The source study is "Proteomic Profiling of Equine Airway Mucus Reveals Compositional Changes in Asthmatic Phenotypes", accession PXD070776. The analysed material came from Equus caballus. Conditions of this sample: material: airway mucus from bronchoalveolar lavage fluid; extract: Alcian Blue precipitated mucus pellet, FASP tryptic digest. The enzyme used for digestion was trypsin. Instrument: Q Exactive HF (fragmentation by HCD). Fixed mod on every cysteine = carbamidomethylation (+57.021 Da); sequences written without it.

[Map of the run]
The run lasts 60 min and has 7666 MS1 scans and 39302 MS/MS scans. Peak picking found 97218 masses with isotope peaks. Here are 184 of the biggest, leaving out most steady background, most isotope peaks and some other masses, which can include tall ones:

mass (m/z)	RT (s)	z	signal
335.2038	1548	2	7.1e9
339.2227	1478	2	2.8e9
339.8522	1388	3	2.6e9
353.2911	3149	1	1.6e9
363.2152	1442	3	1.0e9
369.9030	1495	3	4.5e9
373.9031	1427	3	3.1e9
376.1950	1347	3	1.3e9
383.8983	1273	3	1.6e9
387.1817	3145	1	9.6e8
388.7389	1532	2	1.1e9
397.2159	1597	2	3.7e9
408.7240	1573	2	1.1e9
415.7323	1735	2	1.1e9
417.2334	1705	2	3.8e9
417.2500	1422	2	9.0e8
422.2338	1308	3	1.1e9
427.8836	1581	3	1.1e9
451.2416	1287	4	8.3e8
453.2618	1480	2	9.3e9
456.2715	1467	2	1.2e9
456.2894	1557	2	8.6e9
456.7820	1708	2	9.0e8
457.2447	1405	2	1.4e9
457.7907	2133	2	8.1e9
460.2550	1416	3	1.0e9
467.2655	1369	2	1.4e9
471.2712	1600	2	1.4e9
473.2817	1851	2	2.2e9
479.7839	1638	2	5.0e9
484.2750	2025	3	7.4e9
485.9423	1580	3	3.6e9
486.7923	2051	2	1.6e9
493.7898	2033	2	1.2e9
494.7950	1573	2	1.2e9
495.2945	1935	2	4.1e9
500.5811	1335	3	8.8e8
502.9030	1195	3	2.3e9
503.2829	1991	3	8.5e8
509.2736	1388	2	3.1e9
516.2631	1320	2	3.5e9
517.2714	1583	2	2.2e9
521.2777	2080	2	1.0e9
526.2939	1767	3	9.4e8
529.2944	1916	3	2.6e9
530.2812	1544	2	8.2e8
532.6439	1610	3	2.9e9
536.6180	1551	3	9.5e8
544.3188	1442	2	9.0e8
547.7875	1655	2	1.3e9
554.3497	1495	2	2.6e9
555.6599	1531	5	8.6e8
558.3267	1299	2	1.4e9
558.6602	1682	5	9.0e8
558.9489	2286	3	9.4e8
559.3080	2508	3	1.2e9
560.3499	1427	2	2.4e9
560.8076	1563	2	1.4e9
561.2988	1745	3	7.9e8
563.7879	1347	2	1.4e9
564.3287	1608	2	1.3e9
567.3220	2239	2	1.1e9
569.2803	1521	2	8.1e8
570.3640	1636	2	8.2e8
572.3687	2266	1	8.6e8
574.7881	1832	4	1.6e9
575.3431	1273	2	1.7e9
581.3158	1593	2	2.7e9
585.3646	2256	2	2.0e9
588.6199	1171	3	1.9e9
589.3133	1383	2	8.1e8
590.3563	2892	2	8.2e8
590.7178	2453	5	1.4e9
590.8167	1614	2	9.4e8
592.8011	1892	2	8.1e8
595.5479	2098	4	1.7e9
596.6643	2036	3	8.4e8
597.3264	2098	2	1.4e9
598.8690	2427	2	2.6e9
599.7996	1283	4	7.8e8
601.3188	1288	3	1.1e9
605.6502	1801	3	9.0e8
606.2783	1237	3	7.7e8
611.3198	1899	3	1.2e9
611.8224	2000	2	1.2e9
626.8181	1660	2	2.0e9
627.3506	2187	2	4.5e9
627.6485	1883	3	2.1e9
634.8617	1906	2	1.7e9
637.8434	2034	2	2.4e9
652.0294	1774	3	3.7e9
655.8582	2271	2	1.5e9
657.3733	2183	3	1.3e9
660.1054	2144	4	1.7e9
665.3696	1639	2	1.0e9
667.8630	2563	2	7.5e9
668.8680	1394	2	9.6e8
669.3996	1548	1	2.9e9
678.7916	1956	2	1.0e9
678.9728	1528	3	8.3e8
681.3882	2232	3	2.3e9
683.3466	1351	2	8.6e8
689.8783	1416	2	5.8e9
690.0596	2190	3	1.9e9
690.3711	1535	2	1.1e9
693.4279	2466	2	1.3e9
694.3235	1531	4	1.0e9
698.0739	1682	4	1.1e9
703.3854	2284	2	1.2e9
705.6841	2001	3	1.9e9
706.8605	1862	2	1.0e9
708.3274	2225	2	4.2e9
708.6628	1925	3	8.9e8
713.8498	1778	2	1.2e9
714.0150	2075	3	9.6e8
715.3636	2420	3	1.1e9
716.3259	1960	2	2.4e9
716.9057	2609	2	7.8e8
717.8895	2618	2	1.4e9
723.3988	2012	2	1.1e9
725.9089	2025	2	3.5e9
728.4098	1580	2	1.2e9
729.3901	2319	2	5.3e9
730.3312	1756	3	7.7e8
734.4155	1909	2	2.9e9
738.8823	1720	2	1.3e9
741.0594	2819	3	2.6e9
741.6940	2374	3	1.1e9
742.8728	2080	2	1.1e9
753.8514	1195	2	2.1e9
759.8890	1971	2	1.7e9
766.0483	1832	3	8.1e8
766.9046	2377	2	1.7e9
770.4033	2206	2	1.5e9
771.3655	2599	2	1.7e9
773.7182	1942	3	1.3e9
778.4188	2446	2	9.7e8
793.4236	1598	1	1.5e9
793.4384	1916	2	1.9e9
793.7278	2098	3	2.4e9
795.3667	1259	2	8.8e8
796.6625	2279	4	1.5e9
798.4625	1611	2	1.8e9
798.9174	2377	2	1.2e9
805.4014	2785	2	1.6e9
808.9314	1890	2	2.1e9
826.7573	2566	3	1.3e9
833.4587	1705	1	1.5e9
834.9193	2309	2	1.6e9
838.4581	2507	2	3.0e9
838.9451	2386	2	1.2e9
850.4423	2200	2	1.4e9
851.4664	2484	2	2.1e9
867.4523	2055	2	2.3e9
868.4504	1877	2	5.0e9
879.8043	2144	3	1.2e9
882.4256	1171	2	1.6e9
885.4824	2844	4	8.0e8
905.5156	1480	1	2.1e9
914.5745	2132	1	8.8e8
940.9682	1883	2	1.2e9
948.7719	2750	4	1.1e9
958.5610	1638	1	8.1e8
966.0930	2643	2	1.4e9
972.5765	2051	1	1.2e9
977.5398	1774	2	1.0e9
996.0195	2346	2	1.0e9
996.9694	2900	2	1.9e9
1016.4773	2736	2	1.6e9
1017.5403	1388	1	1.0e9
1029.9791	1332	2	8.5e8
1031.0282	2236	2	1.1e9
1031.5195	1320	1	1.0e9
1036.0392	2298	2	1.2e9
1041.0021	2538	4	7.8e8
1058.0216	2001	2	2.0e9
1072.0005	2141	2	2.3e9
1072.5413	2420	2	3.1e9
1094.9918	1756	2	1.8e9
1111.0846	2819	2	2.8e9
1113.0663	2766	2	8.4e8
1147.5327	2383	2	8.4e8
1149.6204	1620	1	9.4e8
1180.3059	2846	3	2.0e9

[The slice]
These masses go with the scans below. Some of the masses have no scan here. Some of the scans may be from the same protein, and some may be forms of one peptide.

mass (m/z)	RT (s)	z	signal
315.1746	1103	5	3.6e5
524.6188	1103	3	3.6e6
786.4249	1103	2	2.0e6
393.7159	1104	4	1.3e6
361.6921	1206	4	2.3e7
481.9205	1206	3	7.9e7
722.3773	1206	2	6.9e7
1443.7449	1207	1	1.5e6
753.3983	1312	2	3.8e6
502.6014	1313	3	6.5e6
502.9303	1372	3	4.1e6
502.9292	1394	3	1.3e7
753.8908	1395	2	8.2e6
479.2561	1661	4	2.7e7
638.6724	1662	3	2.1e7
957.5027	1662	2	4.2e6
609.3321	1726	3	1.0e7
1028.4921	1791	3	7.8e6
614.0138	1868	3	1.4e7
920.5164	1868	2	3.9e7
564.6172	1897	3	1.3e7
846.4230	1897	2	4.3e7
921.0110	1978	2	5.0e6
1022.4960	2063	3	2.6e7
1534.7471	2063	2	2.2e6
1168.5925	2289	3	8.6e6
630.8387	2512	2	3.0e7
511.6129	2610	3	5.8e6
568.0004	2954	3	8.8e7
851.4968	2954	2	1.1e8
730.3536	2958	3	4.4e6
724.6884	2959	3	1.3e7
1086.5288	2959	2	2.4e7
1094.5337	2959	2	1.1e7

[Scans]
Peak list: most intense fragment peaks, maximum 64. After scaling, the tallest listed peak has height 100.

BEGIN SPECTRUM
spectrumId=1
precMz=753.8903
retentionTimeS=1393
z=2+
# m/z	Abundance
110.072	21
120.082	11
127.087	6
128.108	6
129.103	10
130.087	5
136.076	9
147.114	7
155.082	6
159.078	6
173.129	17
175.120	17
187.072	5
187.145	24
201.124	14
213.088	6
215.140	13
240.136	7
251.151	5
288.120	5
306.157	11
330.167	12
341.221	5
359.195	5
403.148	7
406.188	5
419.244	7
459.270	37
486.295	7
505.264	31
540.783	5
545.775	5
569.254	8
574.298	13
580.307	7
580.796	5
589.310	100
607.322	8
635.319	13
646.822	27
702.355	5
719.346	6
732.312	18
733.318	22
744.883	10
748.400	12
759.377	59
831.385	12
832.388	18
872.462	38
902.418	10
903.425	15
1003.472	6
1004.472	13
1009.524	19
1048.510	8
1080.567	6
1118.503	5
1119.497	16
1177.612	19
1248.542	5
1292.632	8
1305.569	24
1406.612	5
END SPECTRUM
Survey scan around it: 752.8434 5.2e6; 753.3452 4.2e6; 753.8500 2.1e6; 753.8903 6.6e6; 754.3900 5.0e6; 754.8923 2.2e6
Marked peaks: 175.120 (y1), 459.270 (y4), 574.298 (y5), 702.355 (y6), 759.377 (y7), 872.462 (y8), 1009.524 (y9), 505.264 (y9(2+)), 1080.567 (y10), 540.783 (y10(2+)), 1177.612 (y11), 589.310 (y11(2+)), 1292.632 (y12), 646.822 (y12(2+)), 215.140 (b2), 330.167 (b3), 635.319 (b6), 748.400 (b7), 1048.510 (b10), 580.796 (y11-NH3(2+)), 187.145 (a2), 607.322 (a6), 744.883 (prec-H2O(2+)), 213.088 (internal DP), 251.151 (internal HL), 306.157 (internal PAH), 419.244 (internal PAHL), 110.072 (imm. H)
Proposed peptide: TLDPAHLGQN[Deamidated]GVQR
Conf.: secure
Alternatives: n/a

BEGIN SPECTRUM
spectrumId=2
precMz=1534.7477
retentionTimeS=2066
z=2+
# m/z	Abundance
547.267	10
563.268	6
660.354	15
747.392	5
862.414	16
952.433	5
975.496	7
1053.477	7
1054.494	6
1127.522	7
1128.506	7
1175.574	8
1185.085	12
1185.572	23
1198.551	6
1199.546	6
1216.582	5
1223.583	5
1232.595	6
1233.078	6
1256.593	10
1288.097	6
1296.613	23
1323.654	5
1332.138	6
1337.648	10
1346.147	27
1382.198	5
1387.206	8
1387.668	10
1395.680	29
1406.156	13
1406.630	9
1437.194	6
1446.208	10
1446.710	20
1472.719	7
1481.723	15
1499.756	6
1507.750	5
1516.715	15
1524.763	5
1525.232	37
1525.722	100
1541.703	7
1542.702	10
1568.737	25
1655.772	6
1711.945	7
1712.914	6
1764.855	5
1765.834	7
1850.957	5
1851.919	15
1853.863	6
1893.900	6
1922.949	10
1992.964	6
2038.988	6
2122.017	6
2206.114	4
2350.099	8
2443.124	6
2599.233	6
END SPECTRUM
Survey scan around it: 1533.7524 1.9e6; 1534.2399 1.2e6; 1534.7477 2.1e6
Marked peaks: 563.268 (y5), 952.433 (y9), 1053.477 (y10), 1541.703 (y14), 1524.763 (b14), 1395.680 (b26(2+)), 1127.522 (b10-NH3), 1198.551 (b11-NH3), 1507.750 (b14-NH3), 1199.546 (b11-NH3+i), 1542.702 (y14+i)
Proposed peptide: QKPDGVFQEDAPVITQQMTGGFQSAEEK picked at isotope +3
Conf.: uncertain
Alternatives: n/a

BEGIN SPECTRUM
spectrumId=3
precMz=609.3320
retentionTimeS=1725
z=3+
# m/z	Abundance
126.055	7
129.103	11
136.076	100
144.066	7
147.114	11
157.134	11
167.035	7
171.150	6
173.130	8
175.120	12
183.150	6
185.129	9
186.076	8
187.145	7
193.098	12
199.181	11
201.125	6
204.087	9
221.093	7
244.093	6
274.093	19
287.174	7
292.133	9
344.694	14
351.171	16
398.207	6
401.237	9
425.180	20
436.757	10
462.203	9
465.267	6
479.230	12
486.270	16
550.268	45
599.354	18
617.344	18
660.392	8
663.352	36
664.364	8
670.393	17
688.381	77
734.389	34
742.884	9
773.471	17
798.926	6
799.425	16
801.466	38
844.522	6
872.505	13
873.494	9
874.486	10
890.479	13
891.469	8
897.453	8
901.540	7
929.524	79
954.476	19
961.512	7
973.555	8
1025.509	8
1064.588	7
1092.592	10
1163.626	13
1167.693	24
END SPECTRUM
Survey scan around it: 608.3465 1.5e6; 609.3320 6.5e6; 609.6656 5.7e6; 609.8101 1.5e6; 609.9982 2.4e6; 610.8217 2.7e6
Marked peaks: 147.114 (y1), 351.171 (y3), 479.230 (y4), 550.268 (y5), 663.352 (y6), 734.389 (y7), 897.453 (y8), 954.476 (y9), 1025.509 (y10), 617.344 (b5), 688.381 (b6), 344.694 (b6(2+)), 801.466 (b7), 401.237 (b7(2+)), 872.505 (b8), 436.757 (b8(2+)), 929.524 (b9), 465.267 (b9(2+)), 1092.592 (b10), 1163.626 (b11), 129.103 (y1-H2O), 287.174 (y3-CH4SO), 462.203 (y4-NH3), 486.270 (y5-CH4SO), 599.354 (y6-CH4SO), 670.393 (y7-CH4SO), 890.479 (y9-CH4SO), 961.512 (y10-CH4SO), 773.471 (a7), 1064.588 (a10), 157.134 (internal AI-CO), 173.130 (internal TV-CO), 185.129 (internal AI), 193.098 (internal GY-CO), 201.125 (internal TV), 221.093 (internal GY), 292.133 (internal AGY), 136.076 (imm. Y)
Proposed peptide: RPYTVAIAGYALAQM[Oxidation]GK
Conf.: secure
Alternatives: n/a

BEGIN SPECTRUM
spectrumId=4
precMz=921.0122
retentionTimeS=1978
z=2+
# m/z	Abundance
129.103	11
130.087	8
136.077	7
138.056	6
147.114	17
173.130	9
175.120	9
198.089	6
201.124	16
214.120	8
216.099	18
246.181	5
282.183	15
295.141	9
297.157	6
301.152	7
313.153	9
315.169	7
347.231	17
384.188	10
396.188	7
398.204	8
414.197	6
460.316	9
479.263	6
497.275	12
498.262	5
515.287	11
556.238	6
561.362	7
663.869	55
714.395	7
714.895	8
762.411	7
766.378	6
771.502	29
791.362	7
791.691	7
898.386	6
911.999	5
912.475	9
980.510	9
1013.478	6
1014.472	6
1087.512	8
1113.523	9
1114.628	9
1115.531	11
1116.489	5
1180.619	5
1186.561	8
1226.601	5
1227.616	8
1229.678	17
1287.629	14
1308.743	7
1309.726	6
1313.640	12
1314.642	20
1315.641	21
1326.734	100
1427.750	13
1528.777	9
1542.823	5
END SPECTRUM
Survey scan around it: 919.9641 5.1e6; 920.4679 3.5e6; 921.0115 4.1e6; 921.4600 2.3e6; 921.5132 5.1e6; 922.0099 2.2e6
Marked peaks: 147.114 (y1), 246.181 (y2), 347.231 (y3), 460.316 (y4), 561.362 (y5), 771.502 (y7), 1229.678 (y11), 1326.734 (y12), 663.869 (y12(2+)), 714.395 (y13(2+)), 201.124 (b2), 515.287 (b5), 129.103 (y1-H2O), 130.087 (y1-NH3), 762.411 (y14-H2O(2+)), 282.183 (b3-H2O), 497.275 (b5-H2O), 498.262 (b5-NH3), 173.130 (a2), 911.999 (prec-H2O(2+)), 198.089 (internal NT-H2O), 214.120 (internal VN), 216.099 (internal NT), 295.141 (internal NTP-H2O), 297.157 (internal VNT-H2O), 301.152 (internal SVN), 313.153 (internal NTP), 315.169 (internal VNT), 556.238 (internal PN[Deamidated]SQQ), 714.895 (y13(2+)+i)
Proposed peptide: LSVNTPN[Deamidated]SQQPLTITVK
Conf.: uncertain
Alternatives: LSVNTPNSQQ[Deamidated]PLTITVK (outside chance); LSVNTPNSQ[Deamidated]QPLTITVK (outside chance)
Positional isomers that this scan does not fully resolve.

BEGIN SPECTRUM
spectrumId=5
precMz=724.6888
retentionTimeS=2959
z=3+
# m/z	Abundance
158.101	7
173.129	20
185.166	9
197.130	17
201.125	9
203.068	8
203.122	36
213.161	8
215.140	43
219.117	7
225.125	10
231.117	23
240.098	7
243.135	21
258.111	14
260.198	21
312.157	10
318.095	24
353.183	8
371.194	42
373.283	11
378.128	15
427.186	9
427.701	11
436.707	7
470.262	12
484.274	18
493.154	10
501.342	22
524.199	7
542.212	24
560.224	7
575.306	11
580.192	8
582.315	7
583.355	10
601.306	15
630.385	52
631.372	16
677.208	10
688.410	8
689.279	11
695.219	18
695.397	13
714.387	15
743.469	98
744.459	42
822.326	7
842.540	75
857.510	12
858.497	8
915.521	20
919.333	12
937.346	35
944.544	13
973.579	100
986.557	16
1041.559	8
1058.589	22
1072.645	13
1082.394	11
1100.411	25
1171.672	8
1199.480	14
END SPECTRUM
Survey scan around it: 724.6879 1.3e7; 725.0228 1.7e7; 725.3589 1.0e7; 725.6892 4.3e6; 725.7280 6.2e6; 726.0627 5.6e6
Marked peaks: 260.198 (y2), 373.283 (y3), 501.342 (y4), 630.385 (y5), 743.469 (y6), 842.540 (y7), 973.579 (y8), 1072.645 (y9), 243.135 (b2), 560.224 (b5), 822.326 (b7), 937.346 (b8), 1100.411 (b9), 1199.480 (b10), 225.125 (b2-H2O), 312.157 (b3-H2O), 427.186 (b4-H2O), 542.212 (b5-H2O), 689.279 (b6-H2O), 919.333 (b8-H2O), 1082.394 (b9-H2O), 215.140 (a2), 173.129 (internal LS-CO), 185.166 (internal VI-CO), 201.125 (internal LS), 203.068 (internal SD), 203.122 (internal VM-CO), 213.161 (internal VI), 231.117 (internal VM), 240.098 (internal EQ-H2O), 258.111 (internal EQ), 318.095 (internal SDD), 353.183 (internal IEQ-H2O), 371.194 (internal IEQ), 378.128 (internal DDF), 470.262 (internal VIEQ)
Proposed peptide: ELSDDFDDYVMVIEQIIK
Conf.: secure
Alternatives: n/a
Apparently also in the isolation window: M[Oxidation]VCPLATTLLNSLLEDVLR (3+), giving 857.510 (y7), 944.544 (y8), 1058.589 (y9), 1171.672 (y10)

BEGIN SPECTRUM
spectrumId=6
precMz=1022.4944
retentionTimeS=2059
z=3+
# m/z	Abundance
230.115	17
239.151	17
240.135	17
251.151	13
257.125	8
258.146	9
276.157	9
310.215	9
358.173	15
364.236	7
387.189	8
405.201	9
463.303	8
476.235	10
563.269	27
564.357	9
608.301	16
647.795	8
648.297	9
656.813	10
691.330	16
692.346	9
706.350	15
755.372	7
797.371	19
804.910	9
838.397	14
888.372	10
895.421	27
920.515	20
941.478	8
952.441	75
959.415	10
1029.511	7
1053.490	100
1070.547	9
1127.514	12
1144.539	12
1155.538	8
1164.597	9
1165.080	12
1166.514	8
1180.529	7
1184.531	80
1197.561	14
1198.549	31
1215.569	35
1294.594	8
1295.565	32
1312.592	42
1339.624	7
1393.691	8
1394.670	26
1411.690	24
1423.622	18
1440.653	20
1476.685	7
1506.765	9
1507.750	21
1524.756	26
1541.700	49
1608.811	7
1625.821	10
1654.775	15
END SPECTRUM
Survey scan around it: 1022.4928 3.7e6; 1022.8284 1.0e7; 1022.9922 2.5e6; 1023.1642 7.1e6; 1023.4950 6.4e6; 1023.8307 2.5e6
Marked peaks: 276.157 (y2), 405.201 (y3), 476.235 (y4), 563.269 (y5), 691.330 (y6), 838.397 (y7), 895.421 (y8), 952.441 (y9), 1053.490 (y10), 1184.531 (y11), 1440.653 (y13), 1541.700 (y14), 1654.775 (y15), 1029.511 (b9), 1144.539 (b10), 1215.569 (b11), 656.813 (b12(2+)), 1411.690 (b13), 706.350 (b13(2+)), 1524.756 (b14), 1625.821 (b15), 941.478 (b17(2+)), 258.146 (y2-H2O), 387.189 (y3-H2O), 1166.514 (y11-H2O), 1423.622 (y13-NH3), 239.151 (b2-H2O), 240.135 (b2-NH3), 608.301 (b6-NH3), 755.372 (b7-NH3), 1127.514 (b10-NH3), 1197.561 (b11-H2O), 1198.549 (b11-NH3), 648.297 (b12-NH3(2+)), 1393.691 (b13-H2O), 1394.670 (b13-NH3), 1506.765 (b14-H2O), 1507.750 (b14-NH3), 1608.811 (b15-NH3), 804.910 (b15-NH3(2+)), 230.115 (internal TQ), 257.125 (internal QQ), 310.215 (internal PVI), 358.173 (internal TQQ)
Proposed peptide: QKPDGVFQEDAPVITQQMTGGFQSAEEK
Conf.: secure
Alternatives: n/a

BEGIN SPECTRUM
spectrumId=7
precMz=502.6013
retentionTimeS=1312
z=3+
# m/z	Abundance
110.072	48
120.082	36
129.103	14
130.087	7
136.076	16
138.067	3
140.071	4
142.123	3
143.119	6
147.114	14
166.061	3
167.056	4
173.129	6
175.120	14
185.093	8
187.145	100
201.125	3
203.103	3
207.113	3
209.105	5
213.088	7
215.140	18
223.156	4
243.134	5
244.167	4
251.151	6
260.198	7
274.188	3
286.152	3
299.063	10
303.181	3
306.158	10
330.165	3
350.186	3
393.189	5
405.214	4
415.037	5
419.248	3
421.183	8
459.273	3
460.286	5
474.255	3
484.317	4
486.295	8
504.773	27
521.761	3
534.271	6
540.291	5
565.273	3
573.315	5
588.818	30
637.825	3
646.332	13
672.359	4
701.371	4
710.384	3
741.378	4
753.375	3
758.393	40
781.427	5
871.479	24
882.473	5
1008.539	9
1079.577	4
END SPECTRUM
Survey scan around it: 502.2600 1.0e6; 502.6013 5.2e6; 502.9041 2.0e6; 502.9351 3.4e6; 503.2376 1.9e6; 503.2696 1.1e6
Compared with scan 1, the neutral mass is about 0.98 Da lighter. The peaks in common include scan 1's b2, b3, y1 and y4. Moved by the same mass: scan 1's y5 to 573.315, y6 to 701.371, y7 to 758.393, y8 to 871.479, y9 to 1008.539.
Marked peaks: 175.120 (y1), 303.181 (y2), 459.273 (y4), 573.315 (y5), 701.371 (y6), 758.393 (y7), 871.479 (y8), 1008.539 (y9), 504.773 (y9(2+)), 1079.577 (y10), 540.291 (y10(2+)), 588.818 (y11(2+)), 646.332 (y12(2+)), 215.140 (b2), 330.165 (b3), 286.152 (y2-NH3), 637.825 (y12-NH3(2+)), 187.145 (a2), 185.093 (internal DP-CO), 209.105 (internal AH), 213.088 (internal DP), 223.156 (internal HL-CO), 251.151 (internal HL), 306.158 (internal PAH), 421.183 (internal DPAH), 110.072 (imm. H)
Proposed peptide: TLDPAHLGQNGVQR
Conf.: secure
Alternatives: n/a

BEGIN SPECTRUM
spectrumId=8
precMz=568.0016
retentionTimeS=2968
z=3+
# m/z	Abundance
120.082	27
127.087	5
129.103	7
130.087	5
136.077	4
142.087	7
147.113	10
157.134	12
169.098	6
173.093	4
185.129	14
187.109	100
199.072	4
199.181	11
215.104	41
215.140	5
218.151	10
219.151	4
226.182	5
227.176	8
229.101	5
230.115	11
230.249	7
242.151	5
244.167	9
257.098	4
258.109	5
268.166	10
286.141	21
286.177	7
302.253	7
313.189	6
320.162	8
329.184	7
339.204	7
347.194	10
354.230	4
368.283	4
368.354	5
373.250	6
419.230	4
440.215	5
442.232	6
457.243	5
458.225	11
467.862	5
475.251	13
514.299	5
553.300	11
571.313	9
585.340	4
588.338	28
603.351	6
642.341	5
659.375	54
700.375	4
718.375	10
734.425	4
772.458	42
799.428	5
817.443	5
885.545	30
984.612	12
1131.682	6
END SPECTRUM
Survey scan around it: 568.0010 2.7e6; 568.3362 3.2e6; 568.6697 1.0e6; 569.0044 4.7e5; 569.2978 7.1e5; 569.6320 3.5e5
Marked peaks: 147.113 (y1), 218.151 (y2), 347.194 (y3), 475.251 (y4), 588.338 (y5), 659.375 (y6), 772.458 (y7), 885.545 (y8), 984.612 (y9), 1131.682 (y10), 215.104 (b2), 286.141 (b3), 571.313 (b6), 718.375 (b7), 817.443 (b8), 129.103 (y1-H2O), 130.087 (y1-NH3), 329.184 (y3-H2O), 457.243 (y4-H2O), 458.225 (y4-NH3), 553.300 (b6-H2O), 700.375 (b7-H2O), 187.109 (a2), 157.134 (internal AL-CO), 173.093 (internal TA), 185.129 (internal AL), 199.181 (internal LI-CO), 215.140 (internal LT), 227.176 (internal LI), 230.115 (internal QE-CO), 242.151 (internal LQ), 258.109 (internal QE), 268.166 (internal ALT-H2O), 286.177 (internal ALT), 313.189 (internal ALQ), 320.162 (internal TAF), 419.230 (internal TAFV), 442.232 (internal ALQE), 120.082 (imm. F)
Proposed peptide: DVALTAFVLIALQEAK
Conf.: secure
Alternatives: n/a

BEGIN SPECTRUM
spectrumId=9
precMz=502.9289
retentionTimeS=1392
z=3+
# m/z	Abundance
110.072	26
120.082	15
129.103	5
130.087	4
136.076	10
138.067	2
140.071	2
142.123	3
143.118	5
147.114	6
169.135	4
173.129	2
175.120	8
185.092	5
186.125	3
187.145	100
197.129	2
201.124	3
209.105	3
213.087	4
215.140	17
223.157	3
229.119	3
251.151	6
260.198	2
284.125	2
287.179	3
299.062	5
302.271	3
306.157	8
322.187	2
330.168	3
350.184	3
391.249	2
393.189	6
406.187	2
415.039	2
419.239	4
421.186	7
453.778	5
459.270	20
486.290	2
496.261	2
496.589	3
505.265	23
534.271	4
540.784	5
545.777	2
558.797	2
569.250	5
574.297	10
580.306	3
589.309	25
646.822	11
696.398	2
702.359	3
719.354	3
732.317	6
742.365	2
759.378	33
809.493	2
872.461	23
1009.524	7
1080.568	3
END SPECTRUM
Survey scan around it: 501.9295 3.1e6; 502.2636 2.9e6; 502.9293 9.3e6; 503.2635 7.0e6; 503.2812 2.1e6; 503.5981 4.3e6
The same neutral mass as scan 1, in a different charge state and at about the same time. Recurring here: that scan's y7, y8, y9, y9(2+), y10, y10(2+), y11(2+) and y12(2+).
Marked peaks: 175.120 (y1), 459.270 (y4), 574.297 (y5), 702.359 (y6), 759.378 (y7), 872.461 (y8), 1009.524 (y9), 505.265 (y9(2+)), 1080.568 (y10), 540.784 (y10(2+)), 589.309 (y11(2+)), 646.822 (y12(2+)), 215.140 (b2), 330.168 (b3), 197.129 (b2-H2O), 187.145 (a2), 185.092 (internal DP-CO), 201.124 (internal LD-CO), 209.105 (internal AH), 213.087 (internal DP), 223.157 (internal HL-CO), 229.119 (internal LD), 251.151 (internal HL), 284.125 (internal DPA), 306.157 (internal PAH), 322.187 (internal AHL), 419.239 (internal PAHL), 421.186 (internal DPAH), 110.072 (imm. H)
Proposed peptide: TLDPAHLGQN[Deamidated]GVQR
Conf.: secure
Alternatives: n/a

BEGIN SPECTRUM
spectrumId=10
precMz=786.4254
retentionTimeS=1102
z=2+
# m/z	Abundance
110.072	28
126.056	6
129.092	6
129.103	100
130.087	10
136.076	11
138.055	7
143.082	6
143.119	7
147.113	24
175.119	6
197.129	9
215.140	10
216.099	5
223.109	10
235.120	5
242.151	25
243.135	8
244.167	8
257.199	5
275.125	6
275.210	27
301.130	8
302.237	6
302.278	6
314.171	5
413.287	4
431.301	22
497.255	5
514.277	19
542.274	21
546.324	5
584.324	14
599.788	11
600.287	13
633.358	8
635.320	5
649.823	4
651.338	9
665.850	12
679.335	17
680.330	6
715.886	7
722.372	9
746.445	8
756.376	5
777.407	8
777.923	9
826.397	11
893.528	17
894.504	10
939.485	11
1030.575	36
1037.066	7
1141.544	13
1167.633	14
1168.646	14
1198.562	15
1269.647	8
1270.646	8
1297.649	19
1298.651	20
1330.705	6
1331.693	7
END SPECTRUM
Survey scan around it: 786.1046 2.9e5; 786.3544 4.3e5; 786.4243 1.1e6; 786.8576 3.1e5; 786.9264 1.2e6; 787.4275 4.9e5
Marked peaks: 147.113 (y1), 275.210 (y2), 431.301 (y4), 546.324 (y5), 633.358 (y6), 746.445 (y7), 1030.575 (y9), 1167.633 (y10), 584.324 (y10(2+)), 1330.705 (y11), 665.850 (y11(2+)), 143.082 (b2), 242.151 (b3), 542.274 (b5), 679.335 (b6), 826.397 (b7), 939.485 (b8), 1141.544 (b10), 1198.562 (b11), 599.788 (b11(2+)), 1297.649 (b12), 129.103 (y1-H2O), 130.087 (y1-NH3), 257.199 (y2-H2O), 413.287 (y4-H2O), 514.277 (a5), 651.338 (a6), 1269.647 (a12), 777.407 (prec-H2O(2+)), 275.125 (internal HH), 301.130 (internal YH), 110.072 (imm. H), 136.076 (imm. Y), 600.287 (b11(2+)+i), 1168.646 (y10+i), 1270.646 (a12+i), 1298.651 (b12+i)
Proposed peptide: AAVYHHFISDGVKK
Conf.: secure
Alternatives: n/a

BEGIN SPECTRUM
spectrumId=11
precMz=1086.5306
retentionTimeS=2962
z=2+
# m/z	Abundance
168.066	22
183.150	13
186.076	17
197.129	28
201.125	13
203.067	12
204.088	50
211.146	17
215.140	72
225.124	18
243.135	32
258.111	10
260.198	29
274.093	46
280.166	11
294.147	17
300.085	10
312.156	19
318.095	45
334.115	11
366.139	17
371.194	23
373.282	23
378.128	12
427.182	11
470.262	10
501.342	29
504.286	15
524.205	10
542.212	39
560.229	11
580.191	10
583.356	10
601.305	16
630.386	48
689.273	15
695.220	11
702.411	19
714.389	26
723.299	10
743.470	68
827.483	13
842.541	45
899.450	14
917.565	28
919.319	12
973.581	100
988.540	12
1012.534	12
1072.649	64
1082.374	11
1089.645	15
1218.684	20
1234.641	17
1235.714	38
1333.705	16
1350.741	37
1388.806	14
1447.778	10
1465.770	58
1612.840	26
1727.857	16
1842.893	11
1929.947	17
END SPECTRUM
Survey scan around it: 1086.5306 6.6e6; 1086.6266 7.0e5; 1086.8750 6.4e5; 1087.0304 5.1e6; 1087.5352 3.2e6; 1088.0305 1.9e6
The same neutral mass as scan 5, in a different charge state and at about the same time. The peaks in common include that scan's y2, y3, y4, y5, y6, y7, y8 and y9.
Marked peaks: 260.198 (y2), 373.282 (y3), 501.342 (y4), 630.386 (y5), 743.470 (y6), 842.541 (y7), 973.581 (y8), 1072.649 (y9), 1235.714 (y10), 1350.741 (y11), 1465.770 (y12), 1612.840 (y13), 1727.857 (y14), 1842.893 (y15), 243.135 (b2), 560.229 (b5), 1218.684 (y10-NH3), 1333.705 (y11-NH3), 225.124 (b2-H2O), 312.156 (b3-H2O), 427.182 (b4-H2O), 542.212 (b5-H2O), 215.140 (a2), 201.125 (internal LS), 203.067 (internal SD), 258.111 (internal EQ), 300.085 (internal SDD-H2O), 318.095 (internal SDD), 371.194 (internal IEQ), 470.262 (internal VIEQ)
Proposed peptide: ELSDDFDDYVMVIEQIIK
Conf.: secure
Alternatives: n/a

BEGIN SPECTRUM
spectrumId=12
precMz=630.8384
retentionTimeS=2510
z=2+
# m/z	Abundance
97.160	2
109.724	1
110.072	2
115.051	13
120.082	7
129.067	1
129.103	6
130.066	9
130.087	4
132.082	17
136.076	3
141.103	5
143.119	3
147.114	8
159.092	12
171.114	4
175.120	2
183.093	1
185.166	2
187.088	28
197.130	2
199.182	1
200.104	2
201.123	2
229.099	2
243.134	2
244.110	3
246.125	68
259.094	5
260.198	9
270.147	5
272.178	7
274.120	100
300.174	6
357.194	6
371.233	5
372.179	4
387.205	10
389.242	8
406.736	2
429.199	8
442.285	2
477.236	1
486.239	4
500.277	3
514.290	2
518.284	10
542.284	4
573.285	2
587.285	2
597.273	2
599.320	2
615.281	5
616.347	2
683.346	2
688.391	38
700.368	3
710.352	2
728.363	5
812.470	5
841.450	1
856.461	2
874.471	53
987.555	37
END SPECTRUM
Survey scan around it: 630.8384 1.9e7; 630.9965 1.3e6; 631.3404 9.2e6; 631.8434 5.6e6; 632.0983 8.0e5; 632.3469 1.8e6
Marked peaks: 147.114 (y1), 260.198 (y2), 389.242 (y3), 518.284 (y4), 688.391 (y6), 874.471 (y7), 987.555 (y8), 274.120 (b2), 387.205 (b3), 573.285 (b4), 129.103 (y1-H2O), 130.087 (y1-NH3), 371.233 (y3-H2O), 500.277 (y4-H2O), 856.461 (y7-H2O), 246.125 (a2), 143.119 (internal GI-CO), 171.114 (internal GI), 243.134 (internal IE), 244.110 (internal WG), 259.094 (internal EE), 272.178 (internal WL-CO), 300.174 (internal WL), 357.194 (internal LWG), 372.179 (internal IEE), 429.199 (internal GIEE), 486.239 (internal WGIE), 159.092 (imm. W)
Proposed peptide: SWLWGIEELK
Conf.: secure
Alternatives: n/a

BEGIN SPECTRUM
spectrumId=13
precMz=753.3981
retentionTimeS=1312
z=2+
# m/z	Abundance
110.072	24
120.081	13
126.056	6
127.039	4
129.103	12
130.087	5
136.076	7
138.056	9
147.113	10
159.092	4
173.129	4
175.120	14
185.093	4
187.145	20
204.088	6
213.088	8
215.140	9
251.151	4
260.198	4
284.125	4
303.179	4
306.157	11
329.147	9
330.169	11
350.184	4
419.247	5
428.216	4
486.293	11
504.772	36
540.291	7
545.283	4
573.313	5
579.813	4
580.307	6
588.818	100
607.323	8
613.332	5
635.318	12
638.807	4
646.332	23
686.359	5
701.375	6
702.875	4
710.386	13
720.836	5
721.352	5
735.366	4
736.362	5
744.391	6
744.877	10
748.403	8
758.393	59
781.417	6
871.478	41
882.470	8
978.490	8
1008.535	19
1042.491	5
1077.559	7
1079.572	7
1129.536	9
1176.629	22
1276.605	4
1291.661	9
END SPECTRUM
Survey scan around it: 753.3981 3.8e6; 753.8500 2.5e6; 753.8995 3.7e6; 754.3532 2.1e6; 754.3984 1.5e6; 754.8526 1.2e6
The same neutral mass as scan 7, in a different charge state and at about the same time. Recurring here: that scan's y7, y8, y9, y9(2+), y10, y10(2+), y11(2+) and y12(2+).
Marked peaks: 175.120 (y1), 303.179 (y2), 573.313 (y5), 701.375 (y6), 758.393 (y7), 871.478 (y8), 1008.535 (y9), 504.772 (y9(2+)), 1079.572 (y10), 540.291 (y10(2+)), 1176.629 (y11), 588.818 (y11(2+)), 1291.661 (y12), 646.332 (y12(2+)), 702.875 (y13(2+)), 215.140 (b2), 330.169 (b3), 635.318 (b6), 748.403 (b7), 580.307 (y11-NH3(2+)), 187.145 (a2), 607.323 (a6), 744.391 (prec-H2O(2+)), 185.093 (internal DP-CO), 213.088 (internal DP), 251.151 (internal HL), 284.125 (internal DPA), 306.157 (internal PAH), 110.072 (imm. H)
Proposed peptide: TLDPAHLGQNGVQR
Conf.: secure
Alternatives: n/a

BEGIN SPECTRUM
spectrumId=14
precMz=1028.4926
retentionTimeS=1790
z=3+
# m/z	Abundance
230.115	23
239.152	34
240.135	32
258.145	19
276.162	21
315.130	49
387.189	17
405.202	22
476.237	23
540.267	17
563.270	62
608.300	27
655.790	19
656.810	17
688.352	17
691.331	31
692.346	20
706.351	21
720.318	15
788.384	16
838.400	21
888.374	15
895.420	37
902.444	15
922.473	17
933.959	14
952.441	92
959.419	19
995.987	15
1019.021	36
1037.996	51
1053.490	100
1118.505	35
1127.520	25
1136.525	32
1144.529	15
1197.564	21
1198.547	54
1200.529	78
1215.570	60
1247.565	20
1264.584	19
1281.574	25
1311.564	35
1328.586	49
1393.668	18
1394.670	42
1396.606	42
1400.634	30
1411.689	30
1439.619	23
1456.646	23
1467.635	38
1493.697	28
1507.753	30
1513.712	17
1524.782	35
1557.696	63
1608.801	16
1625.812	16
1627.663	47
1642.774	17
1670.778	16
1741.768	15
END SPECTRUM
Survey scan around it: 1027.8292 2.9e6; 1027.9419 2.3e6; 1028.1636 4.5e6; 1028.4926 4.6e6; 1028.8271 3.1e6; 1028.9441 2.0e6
Marked peaks: 405.202 (y3), 476.237 (y4), 563.270 (y5), 691.331 (y6), 838.400 (y7), 895.420 (y8), 952.441 (y9), 1053.490 (y10), 1200.529 (y11), 1328.586 (y12), 1456.646 (y13), 1557.696 (y14), 1670.778 (y15), 933.959 (y17(2+)), 1144.529 (b10), 1215.570 (b11), 656.810 (b12(2+)), 1411.689 (b13), 706.351 (b13(2+)), 1524.782 (b14), 1625.812 (b15), 258.145 (y2-H2O), 387.189 (y3-H2O), 1136.525 (y11-CH4SO), 1264.584 (y12-CH4SO), 1311.564 (y12-NH3), 655.790 (y12-H2O(2+)), 1439.619 (y13-NH3), 720.318 (y13-NH3(2+)), 1493.697 (y14-CH4SO), 239.152 (b2-H2O), 240.135 (b2-NH3), 1197.564 (b11-H2O), 1198.547 (b11-NH3), 1394.670 (b13-NH3), 1507.753 (b14-NH3), 1608.801 (b15-NH3), 230.115 (internal TQ)
Proposed peptide: QKPDGVFQEDAPVITQQM[Oxidation]TGGFQSAEEK picked at isotope +2
Conf.: secure
Alternatives: n/a

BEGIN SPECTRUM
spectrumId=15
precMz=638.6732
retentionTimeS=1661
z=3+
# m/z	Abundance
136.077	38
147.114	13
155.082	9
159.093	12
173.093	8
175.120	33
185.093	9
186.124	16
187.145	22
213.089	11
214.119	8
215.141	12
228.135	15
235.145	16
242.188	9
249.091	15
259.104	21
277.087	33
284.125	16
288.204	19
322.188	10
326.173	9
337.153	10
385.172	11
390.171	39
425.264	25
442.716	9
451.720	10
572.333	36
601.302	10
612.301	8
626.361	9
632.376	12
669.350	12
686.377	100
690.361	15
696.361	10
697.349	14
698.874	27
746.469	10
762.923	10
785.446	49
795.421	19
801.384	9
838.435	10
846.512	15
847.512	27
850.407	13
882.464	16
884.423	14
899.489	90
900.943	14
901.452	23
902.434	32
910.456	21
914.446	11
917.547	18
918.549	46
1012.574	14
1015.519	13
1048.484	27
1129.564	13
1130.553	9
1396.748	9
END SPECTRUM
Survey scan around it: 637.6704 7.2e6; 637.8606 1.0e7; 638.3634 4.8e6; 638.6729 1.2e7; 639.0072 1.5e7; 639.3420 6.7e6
Marked peaks: 175.120 (y1), 288.204 (y2), 425.264 (y3), 572.333 (y4), 686.377 (y5), 785.446 (y6), 899.489 (y7), 1012.574 (y8), 1396.748 (y12), 698.874 (y12(2+)), 762.923 (y13(2+)), 277.087 (b2), 390.171 (b3), 801.384 (b7), 902.434 (b8), 451.720 (b8(2+)), 1015.519 (b9), 1129.564 (b10), 669.350 (y5-NH3), 882.464 (y7-NH3), 690.361 (y12-NH3(2+)), 213.089 (b2-CH4SO), 326.173 (b3-CH4SO), 838.435 (b8-CH4SO), 884.423 (b8-H2O), 442.716 (b8-H2O(2+)), 249.091 (a2), 155.082 (internal PG), 186.124 (internal NV-CO), 187.145 (internal TL-CO), 214.119 (internal NV), 215.141 (internal TL), 228.135 (internal LN), 242.188 (internal LK), 284.125 (internal PGE), 385.172 (internal PGET), 612.301 (internal PGETLN)
Proposed peptide: M[Oxidation]ELKPGETLNVNFHLR
Conf.: secure
Alternatives: n/a

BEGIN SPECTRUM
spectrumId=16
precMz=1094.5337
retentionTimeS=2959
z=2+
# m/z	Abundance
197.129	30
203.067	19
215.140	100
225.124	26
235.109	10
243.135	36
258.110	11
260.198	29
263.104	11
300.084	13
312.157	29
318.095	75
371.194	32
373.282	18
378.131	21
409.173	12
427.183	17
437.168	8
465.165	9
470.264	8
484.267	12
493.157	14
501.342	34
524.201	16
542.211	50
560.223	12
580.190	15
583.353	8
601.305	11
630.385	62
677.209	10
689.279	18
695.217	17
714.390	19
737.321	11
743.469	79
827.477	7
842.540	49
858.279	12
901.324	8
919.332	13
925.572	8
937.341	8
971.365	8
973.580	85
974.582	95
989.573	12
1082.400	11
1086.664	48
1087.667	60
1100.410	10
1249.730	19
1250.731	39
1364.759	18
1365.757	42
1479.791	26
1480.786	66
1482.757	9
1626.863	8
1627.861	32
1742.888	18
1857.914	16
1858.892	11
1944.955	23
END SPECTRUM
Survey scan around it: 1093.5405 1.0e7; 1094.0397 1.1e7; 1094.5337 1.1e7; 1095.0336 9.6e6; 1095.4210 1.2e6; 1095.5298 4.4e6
Relative to scan 11, this peptide measures about 16.01 Da heavier. Recurring here: that scan's b2, b5, y2, y3, y4, y5, y6 and y7. Shifted by that mass: that scan's y8 to 989.573, y15 to 1858.892.
Marked peaks: 260.198 (y2), 373.282 (y3), 501.342 (y4), 630.385 (y5), 743.469 (y6), 842.540 (y7), 989.573 (y8), 1858.892 (y15), 243.135 (b2), 560.223 (b5), 937.341 (b8), 1100.410 (b9), 925.572 (y8-CH4SO), 225.124 (b2-H2O), 312.157 (b3-H2O), 427.183 (b4-H2O), 542.211 (b5-H2O), 689.279 (b6-H2O), 919.332 (b8-H2O), 1082.400 (b9-H2O), 215.140 (a2), 300.084 (internal SDD-H2O), 318.095 (internal SDD), 371.194 (internal IEQ), 378.131 (internal DDF), 465.165 (internal SDDF), 470.264 (internal VIEQ), 493.157 (internal DDFD)
Proposed peptide: ELSDDFDDYVM[Oxidation]VIEQIIK
Conf.: secure
Alternatives: n/a

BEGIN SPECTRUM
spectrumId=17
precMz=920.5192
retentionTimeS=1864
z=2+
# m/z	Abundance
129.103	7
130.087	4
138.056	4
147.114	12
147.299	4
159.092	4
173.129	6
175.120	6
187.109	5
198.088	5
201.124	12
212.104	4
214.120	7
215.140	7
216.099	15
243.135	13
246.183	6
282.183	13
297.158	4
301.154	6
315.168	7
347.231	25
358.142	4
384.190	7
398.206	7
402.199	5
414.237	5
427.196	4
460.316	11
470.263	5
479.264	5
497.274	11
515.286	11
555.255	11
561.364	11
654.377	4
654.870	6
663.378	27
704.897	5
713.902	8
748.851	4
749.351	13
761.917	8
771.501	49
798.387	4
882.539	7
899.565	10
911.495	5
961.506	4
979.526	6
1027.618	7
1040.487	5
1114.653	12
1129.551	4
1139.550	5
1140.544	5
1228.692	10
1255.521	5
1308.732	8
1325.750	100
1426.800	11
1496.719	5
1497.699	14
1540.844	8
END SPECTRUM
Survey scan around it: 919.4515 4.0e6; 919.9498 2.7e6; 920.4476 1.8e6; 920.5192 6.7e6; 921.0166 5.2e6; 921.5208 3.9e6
Marked peaks: 147.114 (y1), 246.183 (y2), 347.231 (y3), 460.316 (y4), 561.364 (y5), 771.501 (y7), 899.565 (y8), 1027.618 (y9), 1114.653 (y10), 1228.692 (y11), 1325.750 (y12), 663.378 (y12(2+)), 1426.800 (y13), 713.902 (y13(2+)), 1540.844 (y14), 201.124 (b2), 414.237 (b4), 515.286 (b5), 129.103 (y1-H2O), 130.087 (y1-NH3), 882.539 (y8-NH3), 1308.732 (y12-NH3), 654.377 (y12-H2O(2+)), 654.870 (y12-NH3(2+)), 704.897 (y13-H2O(2+)), 761.917 (y14-H2O(2+)), 282.183 (b3-H2O), 497.274 (b5-H2O), 173.129 (a2), 187.109 (internal SV), 198.088 (internal NT-H2O), 212.104 (internal PN), 214.120 (internal VN), 215.140 (internal LT), 216.099 (internal NT), 297.158 (internal VNT-H2O), 301.154 (internal SVN), 315.168 (internal VNT), 402.199 (internal SVNT), 427.196 (internal NTPN), 555.255 (internal PNSQQ)
Proposed peptide: LSVNTPNSQQPLTITVK
Conf.: secure
Alternatives: n/a

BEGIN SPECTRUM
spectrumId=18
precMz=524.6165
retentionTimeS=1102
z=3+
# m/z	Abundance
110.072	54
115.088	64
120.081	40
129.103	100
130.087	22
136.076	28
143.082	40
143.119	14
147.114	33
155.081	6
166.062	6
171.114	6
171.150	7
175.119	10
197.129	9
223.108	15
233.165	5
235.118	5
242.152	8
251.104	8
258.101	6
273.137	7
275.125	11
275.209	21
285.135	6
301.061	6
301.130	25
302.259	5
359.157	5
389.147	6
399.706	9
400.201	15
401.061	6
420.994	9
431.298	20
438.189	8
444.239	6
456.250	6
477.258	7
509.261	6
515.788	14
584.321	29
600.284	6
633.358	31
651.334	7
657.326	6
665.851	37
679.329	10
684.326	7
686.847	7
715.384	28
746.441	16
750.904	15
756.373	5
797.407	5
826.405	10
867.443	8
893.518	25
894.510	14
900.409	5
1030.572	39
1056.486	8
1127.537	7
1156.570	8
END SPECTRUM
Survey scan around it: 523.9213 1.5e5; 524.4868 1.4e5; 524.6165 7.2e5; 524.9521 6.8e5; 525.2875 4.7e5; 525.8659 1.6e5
Same neutral mass as scan 10, in a different charge state and at about the same time. The peaks in common include that scan's y1, y2, y4, y6, y7, y9, y10(2+) and y11(2+).
Marked peaks: 147.114 (y1), 275.209 (y2), 431.298 (y4), 633.358 (y6), 746.441 (y7), 893.518 (y8), 1030.572 (y9), 515.788 (y9(2+)), 584.321 (y10(2+)), 665.851 (y11(2+)), 444.239 (y11(3+)), 715.384 (y12(2+)), 477.258 (y12(3+)), 750.904 (y13(2+)), 143.082 (b2), 242.152 (b3), 679.329 (b6), 826.405 (b7), 129.103 (y1-H2O), 130.087 (y1-NH3), 115.088 (a2), 651.334 (a6), 143.119 (internal AV-CO), 171.114 (internal AV), 273.137 (internal YH-CO), 275.125 (internal HH), 285.135 (internal HF), 301.130 (internal YH), 359.157 (internal SDGV), 400.201 (internal VYH), 438.189 (internal YHH), 110.072 (imm. H), 120.081 (imm. F), 136.076 (imm. Y)
Proposed peptide: AAVYHHFISDGVKK
Conf.: secure
Alternatives: n/a

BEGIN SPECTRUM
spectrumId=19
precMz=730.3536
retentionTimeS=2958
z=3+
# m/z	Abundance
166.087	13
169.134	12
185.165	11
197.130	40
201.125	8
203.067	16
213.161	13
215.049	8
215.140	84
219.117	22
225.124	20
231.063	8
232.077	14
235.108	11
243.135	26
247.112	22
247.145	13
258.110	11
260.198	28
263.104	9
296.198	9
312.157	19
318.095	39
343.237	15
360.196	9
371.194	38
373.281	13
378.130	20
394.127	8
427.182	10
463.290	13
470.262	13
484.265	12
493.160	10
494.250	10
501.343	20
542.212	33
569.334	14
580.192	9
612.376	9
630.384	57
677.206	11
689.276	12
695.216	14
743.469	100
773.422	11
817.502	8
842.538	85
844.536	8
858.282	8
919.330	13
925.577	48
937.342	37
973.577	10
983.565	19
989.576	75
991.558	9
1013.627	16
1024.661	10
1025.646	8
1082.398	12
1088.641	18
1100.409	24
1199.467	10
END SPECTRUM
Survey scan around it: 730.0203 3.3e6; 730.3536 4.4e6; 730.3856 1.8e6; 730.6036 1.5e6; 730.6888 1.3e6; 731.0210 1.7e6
Marked peaks: 260.198 (y2), 373.281 (y3), 501.343 (y4), 630.384 (y5), 743.469 (y6), 842.538 (y7), 989.576 (y8), 1088.641 (y9), 243.135 (b2), 937.342 (b8), 1100.409 (b9), 1199.467 (b10), 612.376 (y5-H2O), 925.577 (y8-CH4SO), 225.124 (b2-H2O), 312.157 (b3-H2O), 427.182 (b4-H2O), 542.212 (b5-H2O), 689.276 (b6-H2O), 919.330 (b8-H2O), 1082.398 (b9-H2O), 215.140 (a2), 185.165 (internal VI-CO), 201.125 (internal LS), 203.067 (internal SD), 213.161 (internal VI), 219.117 (internal VM[Oxidation]-CO), 231.063 (internal DD), 235.108 (internal DF-CO), 247.112 (internal VM[Oxidation]), 258.110 (internal EQ), 263.104 (internal DF), 318.095 (internal SDD), 360.196 (internal M[Oxidation]VI), 371.194 (internal IEQ), 378.130 (internal DDF), 394.127 (internal DDY), 470.262 (internal VIEQ), 493.160 (internal DDFD)
Proposed peptide: ELSDDFDDYVM[Oxidation]VIEQIIK picked at isotope +1
Conf.: secure
Alternatives: n/a

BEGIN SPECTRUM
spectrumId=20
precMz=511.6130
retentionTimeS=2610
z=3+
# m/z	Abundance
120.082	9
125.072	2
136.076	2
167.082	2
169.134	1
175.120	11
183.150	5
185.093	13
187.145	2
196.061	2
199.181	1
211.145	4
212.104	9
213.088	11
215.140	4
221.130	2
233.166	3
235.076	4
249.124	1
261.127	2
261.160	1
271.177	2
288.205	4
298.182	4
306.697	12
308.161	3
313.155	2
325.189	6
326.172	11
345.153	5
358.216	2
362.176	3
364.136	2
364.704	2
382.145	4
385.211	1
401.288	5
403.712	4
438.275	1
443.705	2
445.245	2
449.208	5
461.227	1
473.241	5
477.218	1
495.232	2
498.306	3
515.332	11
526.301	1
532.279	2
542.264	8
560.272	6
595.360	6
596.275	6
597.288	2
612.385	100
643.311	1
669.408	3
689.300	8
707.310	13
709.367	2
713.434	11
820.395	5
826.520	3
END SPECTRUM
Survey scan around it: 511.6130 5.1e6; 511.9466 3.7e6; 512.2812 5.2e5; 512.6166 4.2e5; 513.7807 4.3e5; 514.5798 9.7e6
Marked peaks: 175.120 (y1), 288.205 (y2), 401.288 (y3), 515.332 (y4), 612.385 (y5), 306.697 (y5(2+)), 713.434 (y6), 826.520 (y7), 213.088 (b2), 326.172 (b3), 473.241 (b4), 560.272 (b5), 707.310 (b6), 820.395 (b7), 271.177 (y2-NH3), 498.306 (y4-NH3), 595.360 (y5-NH3), 308.161 (b3-H2O), 542.264 (b5-H2O), 643.311 (b6-CH4SO), 689.300 (b6-H2O), 185.093 (a2), 445.245 (a4), 532.279 (a5), 183.150 (internal PL-CO), 187.145 (internal IT-CO), 211.145 (internal PL), 212.104 (internal PN), 215.140 (internal IT), 233.166 (internal LF-CO), 235.076 (internal SM[Oxidation]), 261.127 (internal M[Oxidation]I), 261.160 (internal LF), 313.155 (internal TPN), 325.189 (internal PNI), 358.216 (internal PLF), 362.176 (internal M[Oxidation]IT), 364.136 (internal FSM[Oxidation]-H2O), 382.145 (internal FSM[Oxidation]), 438.275 (internal PNIL), 449.208 (internal SM[Oxidation]IT), 495.232 (internal LFSM[Oxidation]), 120.082 (imm. F)
Proposed peptide: DPLFSM[Oxidation]ITPNILR
Conf.: secure
Alternatives: n/a

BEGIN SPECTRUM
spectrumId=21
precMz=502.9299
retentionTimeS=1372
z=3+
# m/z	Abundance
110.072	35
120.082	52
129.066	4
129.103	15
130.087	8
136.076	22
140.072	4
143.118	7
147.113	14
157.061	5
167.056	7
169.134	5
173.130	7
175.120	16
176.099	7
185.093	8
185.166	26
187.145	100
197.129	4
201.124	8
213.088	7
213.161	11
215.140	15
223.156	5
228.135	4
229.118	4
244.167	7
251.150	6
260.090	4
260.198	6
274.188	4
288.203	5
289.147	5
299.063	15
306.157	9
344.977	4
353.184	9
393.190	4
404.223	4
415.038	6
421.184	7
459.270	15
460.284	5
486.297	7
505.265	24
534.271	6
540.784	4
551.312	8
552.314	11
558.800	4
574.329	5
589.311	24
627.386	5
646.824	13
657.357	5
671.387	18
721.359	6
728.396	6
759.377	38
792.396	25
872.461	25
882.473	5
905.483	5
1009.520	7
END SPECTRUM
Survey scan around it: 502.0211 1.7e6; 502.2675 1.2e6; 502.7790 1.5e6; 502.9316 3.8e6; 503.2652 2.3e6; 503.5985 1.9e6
Same neutral mass as scan 1, in a different charge state and at about the same time. Recurring here: scan 1's y4, y7, y8, y9, y9(2+), y10(2+), y11(2+) and y12(2+).
Marked peaks: 175.120 (y1), 459.270 (y4), 759.377 (y7), 872.461 (y8), 1009.520 (y9), 505.265 (y9(2+)), 540.784 (y10(2+)), 589.311 (y11(2+)), 646.824 (y12(2+)), 215.140 (b2), 197.129 (b2-H2O), 187.145 (a2), 185.093 (internal DP-CO), 201.124 (internal LD-CO), 213.088 (internal DP), 223.156 (internal HL-CO), 228.135 (internal VQ), 229.118 (internal LD), 251.150 (internal HL), 306.157 (internal PAH), 421.184 (internal DPAH), 110.072 (imm. H)
Proposed peptide: TLDPAHLGQN[Deamidated]GVQR
Conf.: probable
Alternatives: n/a

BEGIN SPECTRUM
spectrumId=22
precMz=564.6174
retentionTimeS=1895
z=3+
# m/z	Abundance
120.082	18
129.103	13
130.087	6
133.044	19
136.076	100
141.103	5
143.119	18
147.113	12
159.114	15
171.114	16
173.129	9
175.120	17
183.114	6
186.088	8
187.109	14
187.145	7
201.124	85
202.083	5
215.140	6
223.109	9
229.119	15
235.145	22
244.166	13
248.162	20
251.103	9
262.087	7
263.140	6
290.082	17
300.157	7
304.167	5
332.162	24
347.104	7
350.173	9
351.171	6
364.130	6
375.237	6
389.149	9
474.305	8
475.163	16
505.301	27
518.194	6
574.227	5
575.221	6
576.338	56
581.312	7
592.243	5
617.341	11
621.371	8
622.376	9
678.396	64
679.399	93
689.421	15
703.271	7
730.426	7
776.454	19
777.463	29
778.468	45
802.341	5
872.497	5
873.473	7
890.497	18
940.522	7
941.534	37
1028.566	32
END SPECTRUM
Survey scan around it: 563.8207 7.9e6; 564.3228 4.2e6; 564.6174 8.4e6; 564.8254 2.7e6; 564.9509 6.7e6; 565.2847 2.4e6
Marked peaks: 147.113 (y1), 248.162 (y2), 505.301 (y5), 576.338 (y6), 689.421 (y7), 776.454 (y8), 890.497 (y9), 229.119 (b2), 389.149 (b3), 518.194 (b4), 575.221 (b5), 703.271 (b6), 802.341 (b7), 129.103 (y1-H2O), 130.087 (y1-NH3), 873.473 (y9-NH3), 201.124 (a2), 347.104 (internal CEG), 475.163 (internal CEGQ), 133.044 (imm. C(cam))
Proposed peptide: DICEGQVNSLAGSITK
Conf.: secure
Alternatives: n/a
Apparently also in the isolation window: VSYVGFVTVR (2+), giving 175.120 (y1), 187.109 (b2), 350.173 (b3), 375.237 (y3), 474.305 (y4), 621.371 (y5), 678.396 (y6), 777.463 (y7), 940.522 (y8)

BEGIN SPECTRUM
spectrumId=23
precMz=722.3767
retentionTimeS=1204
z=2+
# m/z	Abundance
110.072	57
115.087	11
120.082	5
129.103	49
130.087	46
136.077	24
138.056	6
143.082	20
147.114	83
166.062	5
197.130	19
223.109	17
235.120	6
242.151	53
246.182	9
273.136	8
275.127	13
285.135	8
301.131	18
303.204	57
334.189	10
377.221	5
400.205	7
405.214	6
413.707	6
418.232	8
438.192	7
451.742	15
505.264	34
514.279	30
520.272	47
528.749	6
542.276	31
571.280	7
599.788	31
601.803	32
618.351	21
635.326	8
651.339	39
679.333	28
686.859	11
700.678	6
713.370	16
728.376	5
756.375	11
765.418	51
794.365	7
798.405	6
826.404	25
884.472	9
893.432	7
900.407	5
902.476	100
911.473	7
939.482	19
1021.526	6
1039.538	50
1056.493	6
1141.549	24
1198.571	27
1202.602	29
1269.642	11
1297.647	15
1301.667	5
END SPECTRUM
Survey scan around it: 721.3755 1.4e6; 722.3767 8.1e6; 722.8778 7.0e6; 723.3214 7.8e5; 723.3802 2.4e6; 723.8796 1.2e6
Against scan 18, the neutral mass is about 128.09 Da lighter. Recurring here: that scan's b2, b3, b6, b7 and y1. Shifted by that mass: that scan's y4 to 303.204 (y3 here), y6 to 505.264 (y5 here), y7 to 618.351 (y6 here), y8 to 765.418 (y7 here), y9 to 902.476 (y8 here).
Marked peaks: 147.114 (y1), 246.182 (y2), 303.204 (y3), 418.232 (y4), 505.264 (y5), 618.351 (y6), 765.418 (y7), 902.476 (y8), 451.742 (y8(2+)), 1039.538 (y9), 520.272 (y9(2+)), 1202.602 (y10), 601.803 (y10(2+)), 1301.667 (y11), 651.339 (y11(2+)), 686.859 (y12(2+)), 143.082 (b2), 242.151 (b3), 405.214 (b4), 542.276 (b5), 679.333 (b6), 826.404 (b7), 413.707 (b7(2+)), 939.482 (b8), 1141.549 (b10), 571.280 (b10(2+)), 1198.571 (b11), 599.788 (b11(2+)), 1297.647 (b12), 129.103 (y1-H2O), 130.087 (y1-NH3), 884.472 (y8-H2O), 1021.526 (y9-H2O), 115.087 (a2), 377.221 (a4), 514.279 (a5), 798.405 (a7), 1269.642 (a12), 713.370 (prec-H2O(2+)), 273.136 (internal YH-CO), 275.127 (internal HH), 285.135 (internal HF), 301.131 (internal YH), 438.192 (internal YHH), 110.072 (imm. H), 120.082 (imm. F), 136.077 (imm. Y)
Proposed peptide: AAVYHHFISDGVK
Conf.: secure
Alternatives: n/a

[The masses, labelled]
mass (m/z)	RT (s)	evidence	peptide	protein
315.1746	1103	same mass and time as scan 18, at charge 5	AAVYHHFISDGVKK	a variant or close relative of Complement C3 (A0A9L0RG95)
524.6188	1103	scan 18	AAVYHHFISDGVKK	a variant or close relative of Complement C3 (A0A9L0RG95)
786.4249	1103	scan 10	AAVYHHFISDGVKK	a variant or close relative of Complement C3 (A0A9L0RG95)
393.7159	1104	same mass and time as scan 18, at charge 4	AAVYHHFISDGVKK	a variant or close relative of Complement C3 (A0A9L0RG95)
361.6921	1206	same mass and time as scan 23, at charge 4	AAVYHHFISDGVK	a variant or close relative of Complement C3 (A0A9L0RG95)
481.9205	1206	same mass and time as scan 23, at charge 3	AAVYHHFISDGVK	a variant or close relative of Complement C3 (A0A9L0RG95)
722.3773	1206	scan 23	AAVYHHFISDGVK	a variant or close relative of Complement C3 (A0A9L0RG95)
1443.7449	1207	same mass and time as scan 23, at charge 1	AAVYHHFISDGVK	a variant or close relative of Complement C3 (A0A9L0RG95)
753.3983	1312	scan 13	TLDPAHLGQNGVQR	a variant or close relative of Complement C3 (A0A9L0RG95)
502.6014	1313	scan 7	TLDPAHLGQNGVQR	a variant or close relative of Complement C3 (A0A9L0RG95)
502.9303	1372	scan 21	TLDPAHLGQN[Deamidated]GVQR	a variant or close relative of Complement C3 (A0A9L0RG95)
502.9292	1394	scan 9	TLDPAHLGQN[Deamidated]GVQR	a variant or close relative of Complement C3 (A0A9L0RG95)
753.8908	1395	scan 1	TLDPAHLGQN[Deamidated]GVQR	a variant or close relative of Complement C3 (A0A9L0RG95)
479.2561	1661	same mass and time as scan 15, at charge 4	M[Oxidation]ELKPGETLNVNFHLR	a variant or close relative of Complement C3 (A0A9L0RG95)
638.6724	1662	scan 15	M[Oxidation]ELKPGETLNVNFHLR	a variant or close relative of Complement C3 (A0A9L0RG95)
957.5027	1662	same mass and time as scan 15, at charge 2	M[Oxidation]ELKPGETLNVNFHLR	a variant or close relative of Complement C3 (A0A9L0RG95)
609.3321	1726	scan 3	RPYTVAIAGYALAQM[Oxidation]GK	a variant or close relative of Complement C3 (A0A9L0RG95)
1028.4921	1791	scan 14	QKPDGVFQEDAPVITQQM[Oxidation]TGGFQSAEEK picked at isotope +2	a variant or close relative of Complement C3 (A0A9L0RG95)
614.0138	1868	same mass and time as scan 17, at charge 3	LSVNTPNSQQPLTITVK	a variant or close relative of Complement C3 (A0A9L0RG95)
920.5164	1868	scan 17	LSVNTPNSQQPLTITVK	a variant or close relative of Complement C3 (A0A9L0RG95)
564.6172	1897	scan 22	DICEGQVNSLAGSITK	a variant or close relative of Complement C3 (A0A9L0RG95)
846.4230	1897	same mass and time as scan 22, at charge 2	DICEGQVNSLAGSITK	a variant or close relative of Complement C3 (A0A9L0RG95)
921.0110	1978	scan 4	LSVNTPN[Deamidated]SQQPLTITVK (site uncertain)	a variant or close relative of Complement C3 (A0A9L0RG95)
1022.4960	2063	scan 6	QKPDGVFQEDAPVITQQMTGGFQSAEEK	a variant or close relative of Complement C3 (A0A9L0RG95)
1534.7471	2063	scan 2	QKPDGVFQEDAPVITQQMTGGFQSAEEK picked at isotope +3 (uncertain)	a variant or close relative of Complement C3 (A0A9L0RG95), if the peptide is right
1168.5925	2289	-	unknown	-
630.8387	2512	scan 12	SWLWGIEELK	a variant or close relative of Complement C3 (A0A9L0RG95)
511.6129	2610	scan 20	DPLFSM[Oxidation]ITPNILR	Complement C3 (A0A9L0RG95)
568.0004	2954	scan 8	DVALTAFVLIALQEAK	a variant or close relative of Complement C3 (A0A9L0RG95)
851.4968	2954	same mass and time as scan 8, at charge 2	DVALTAFVLIALQEAK	a variant or close relative of Complement C3 (A0A9L0RG95)
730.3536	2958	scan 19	ELSDDFDDYVM[Oxidation]VIEQIIK picked at isotope +1	a variant or close relative of Complement C3 (A0A9L0RG95)
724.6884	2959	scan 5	ELSDDFDDYVMVIEQIIK	a variant or close relative of Complement C3 (A0A9L0RG95)
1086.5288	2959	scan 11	ELSDDFDDYVMVIEQIIK	a variant or close relative of Complement C3 (A0A9L0RG95)
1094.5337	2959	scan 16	ELSDDFDDYVM[Oxidation]VIEQIIK	a variant or close relative of Complement C3 (A0A9L0RG95)

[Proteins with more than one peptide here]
- Scans 1, 3, 4, 5, 6, 7, 8, 9, 10, 11, 12, 13, 14, 15, 16, 17, 18, 19, 20, 21, 22 and 23: 12 peptides of Complement C3 (C3, A0A9L0RG95) or of its close relatives. Scan 2 may belong here too.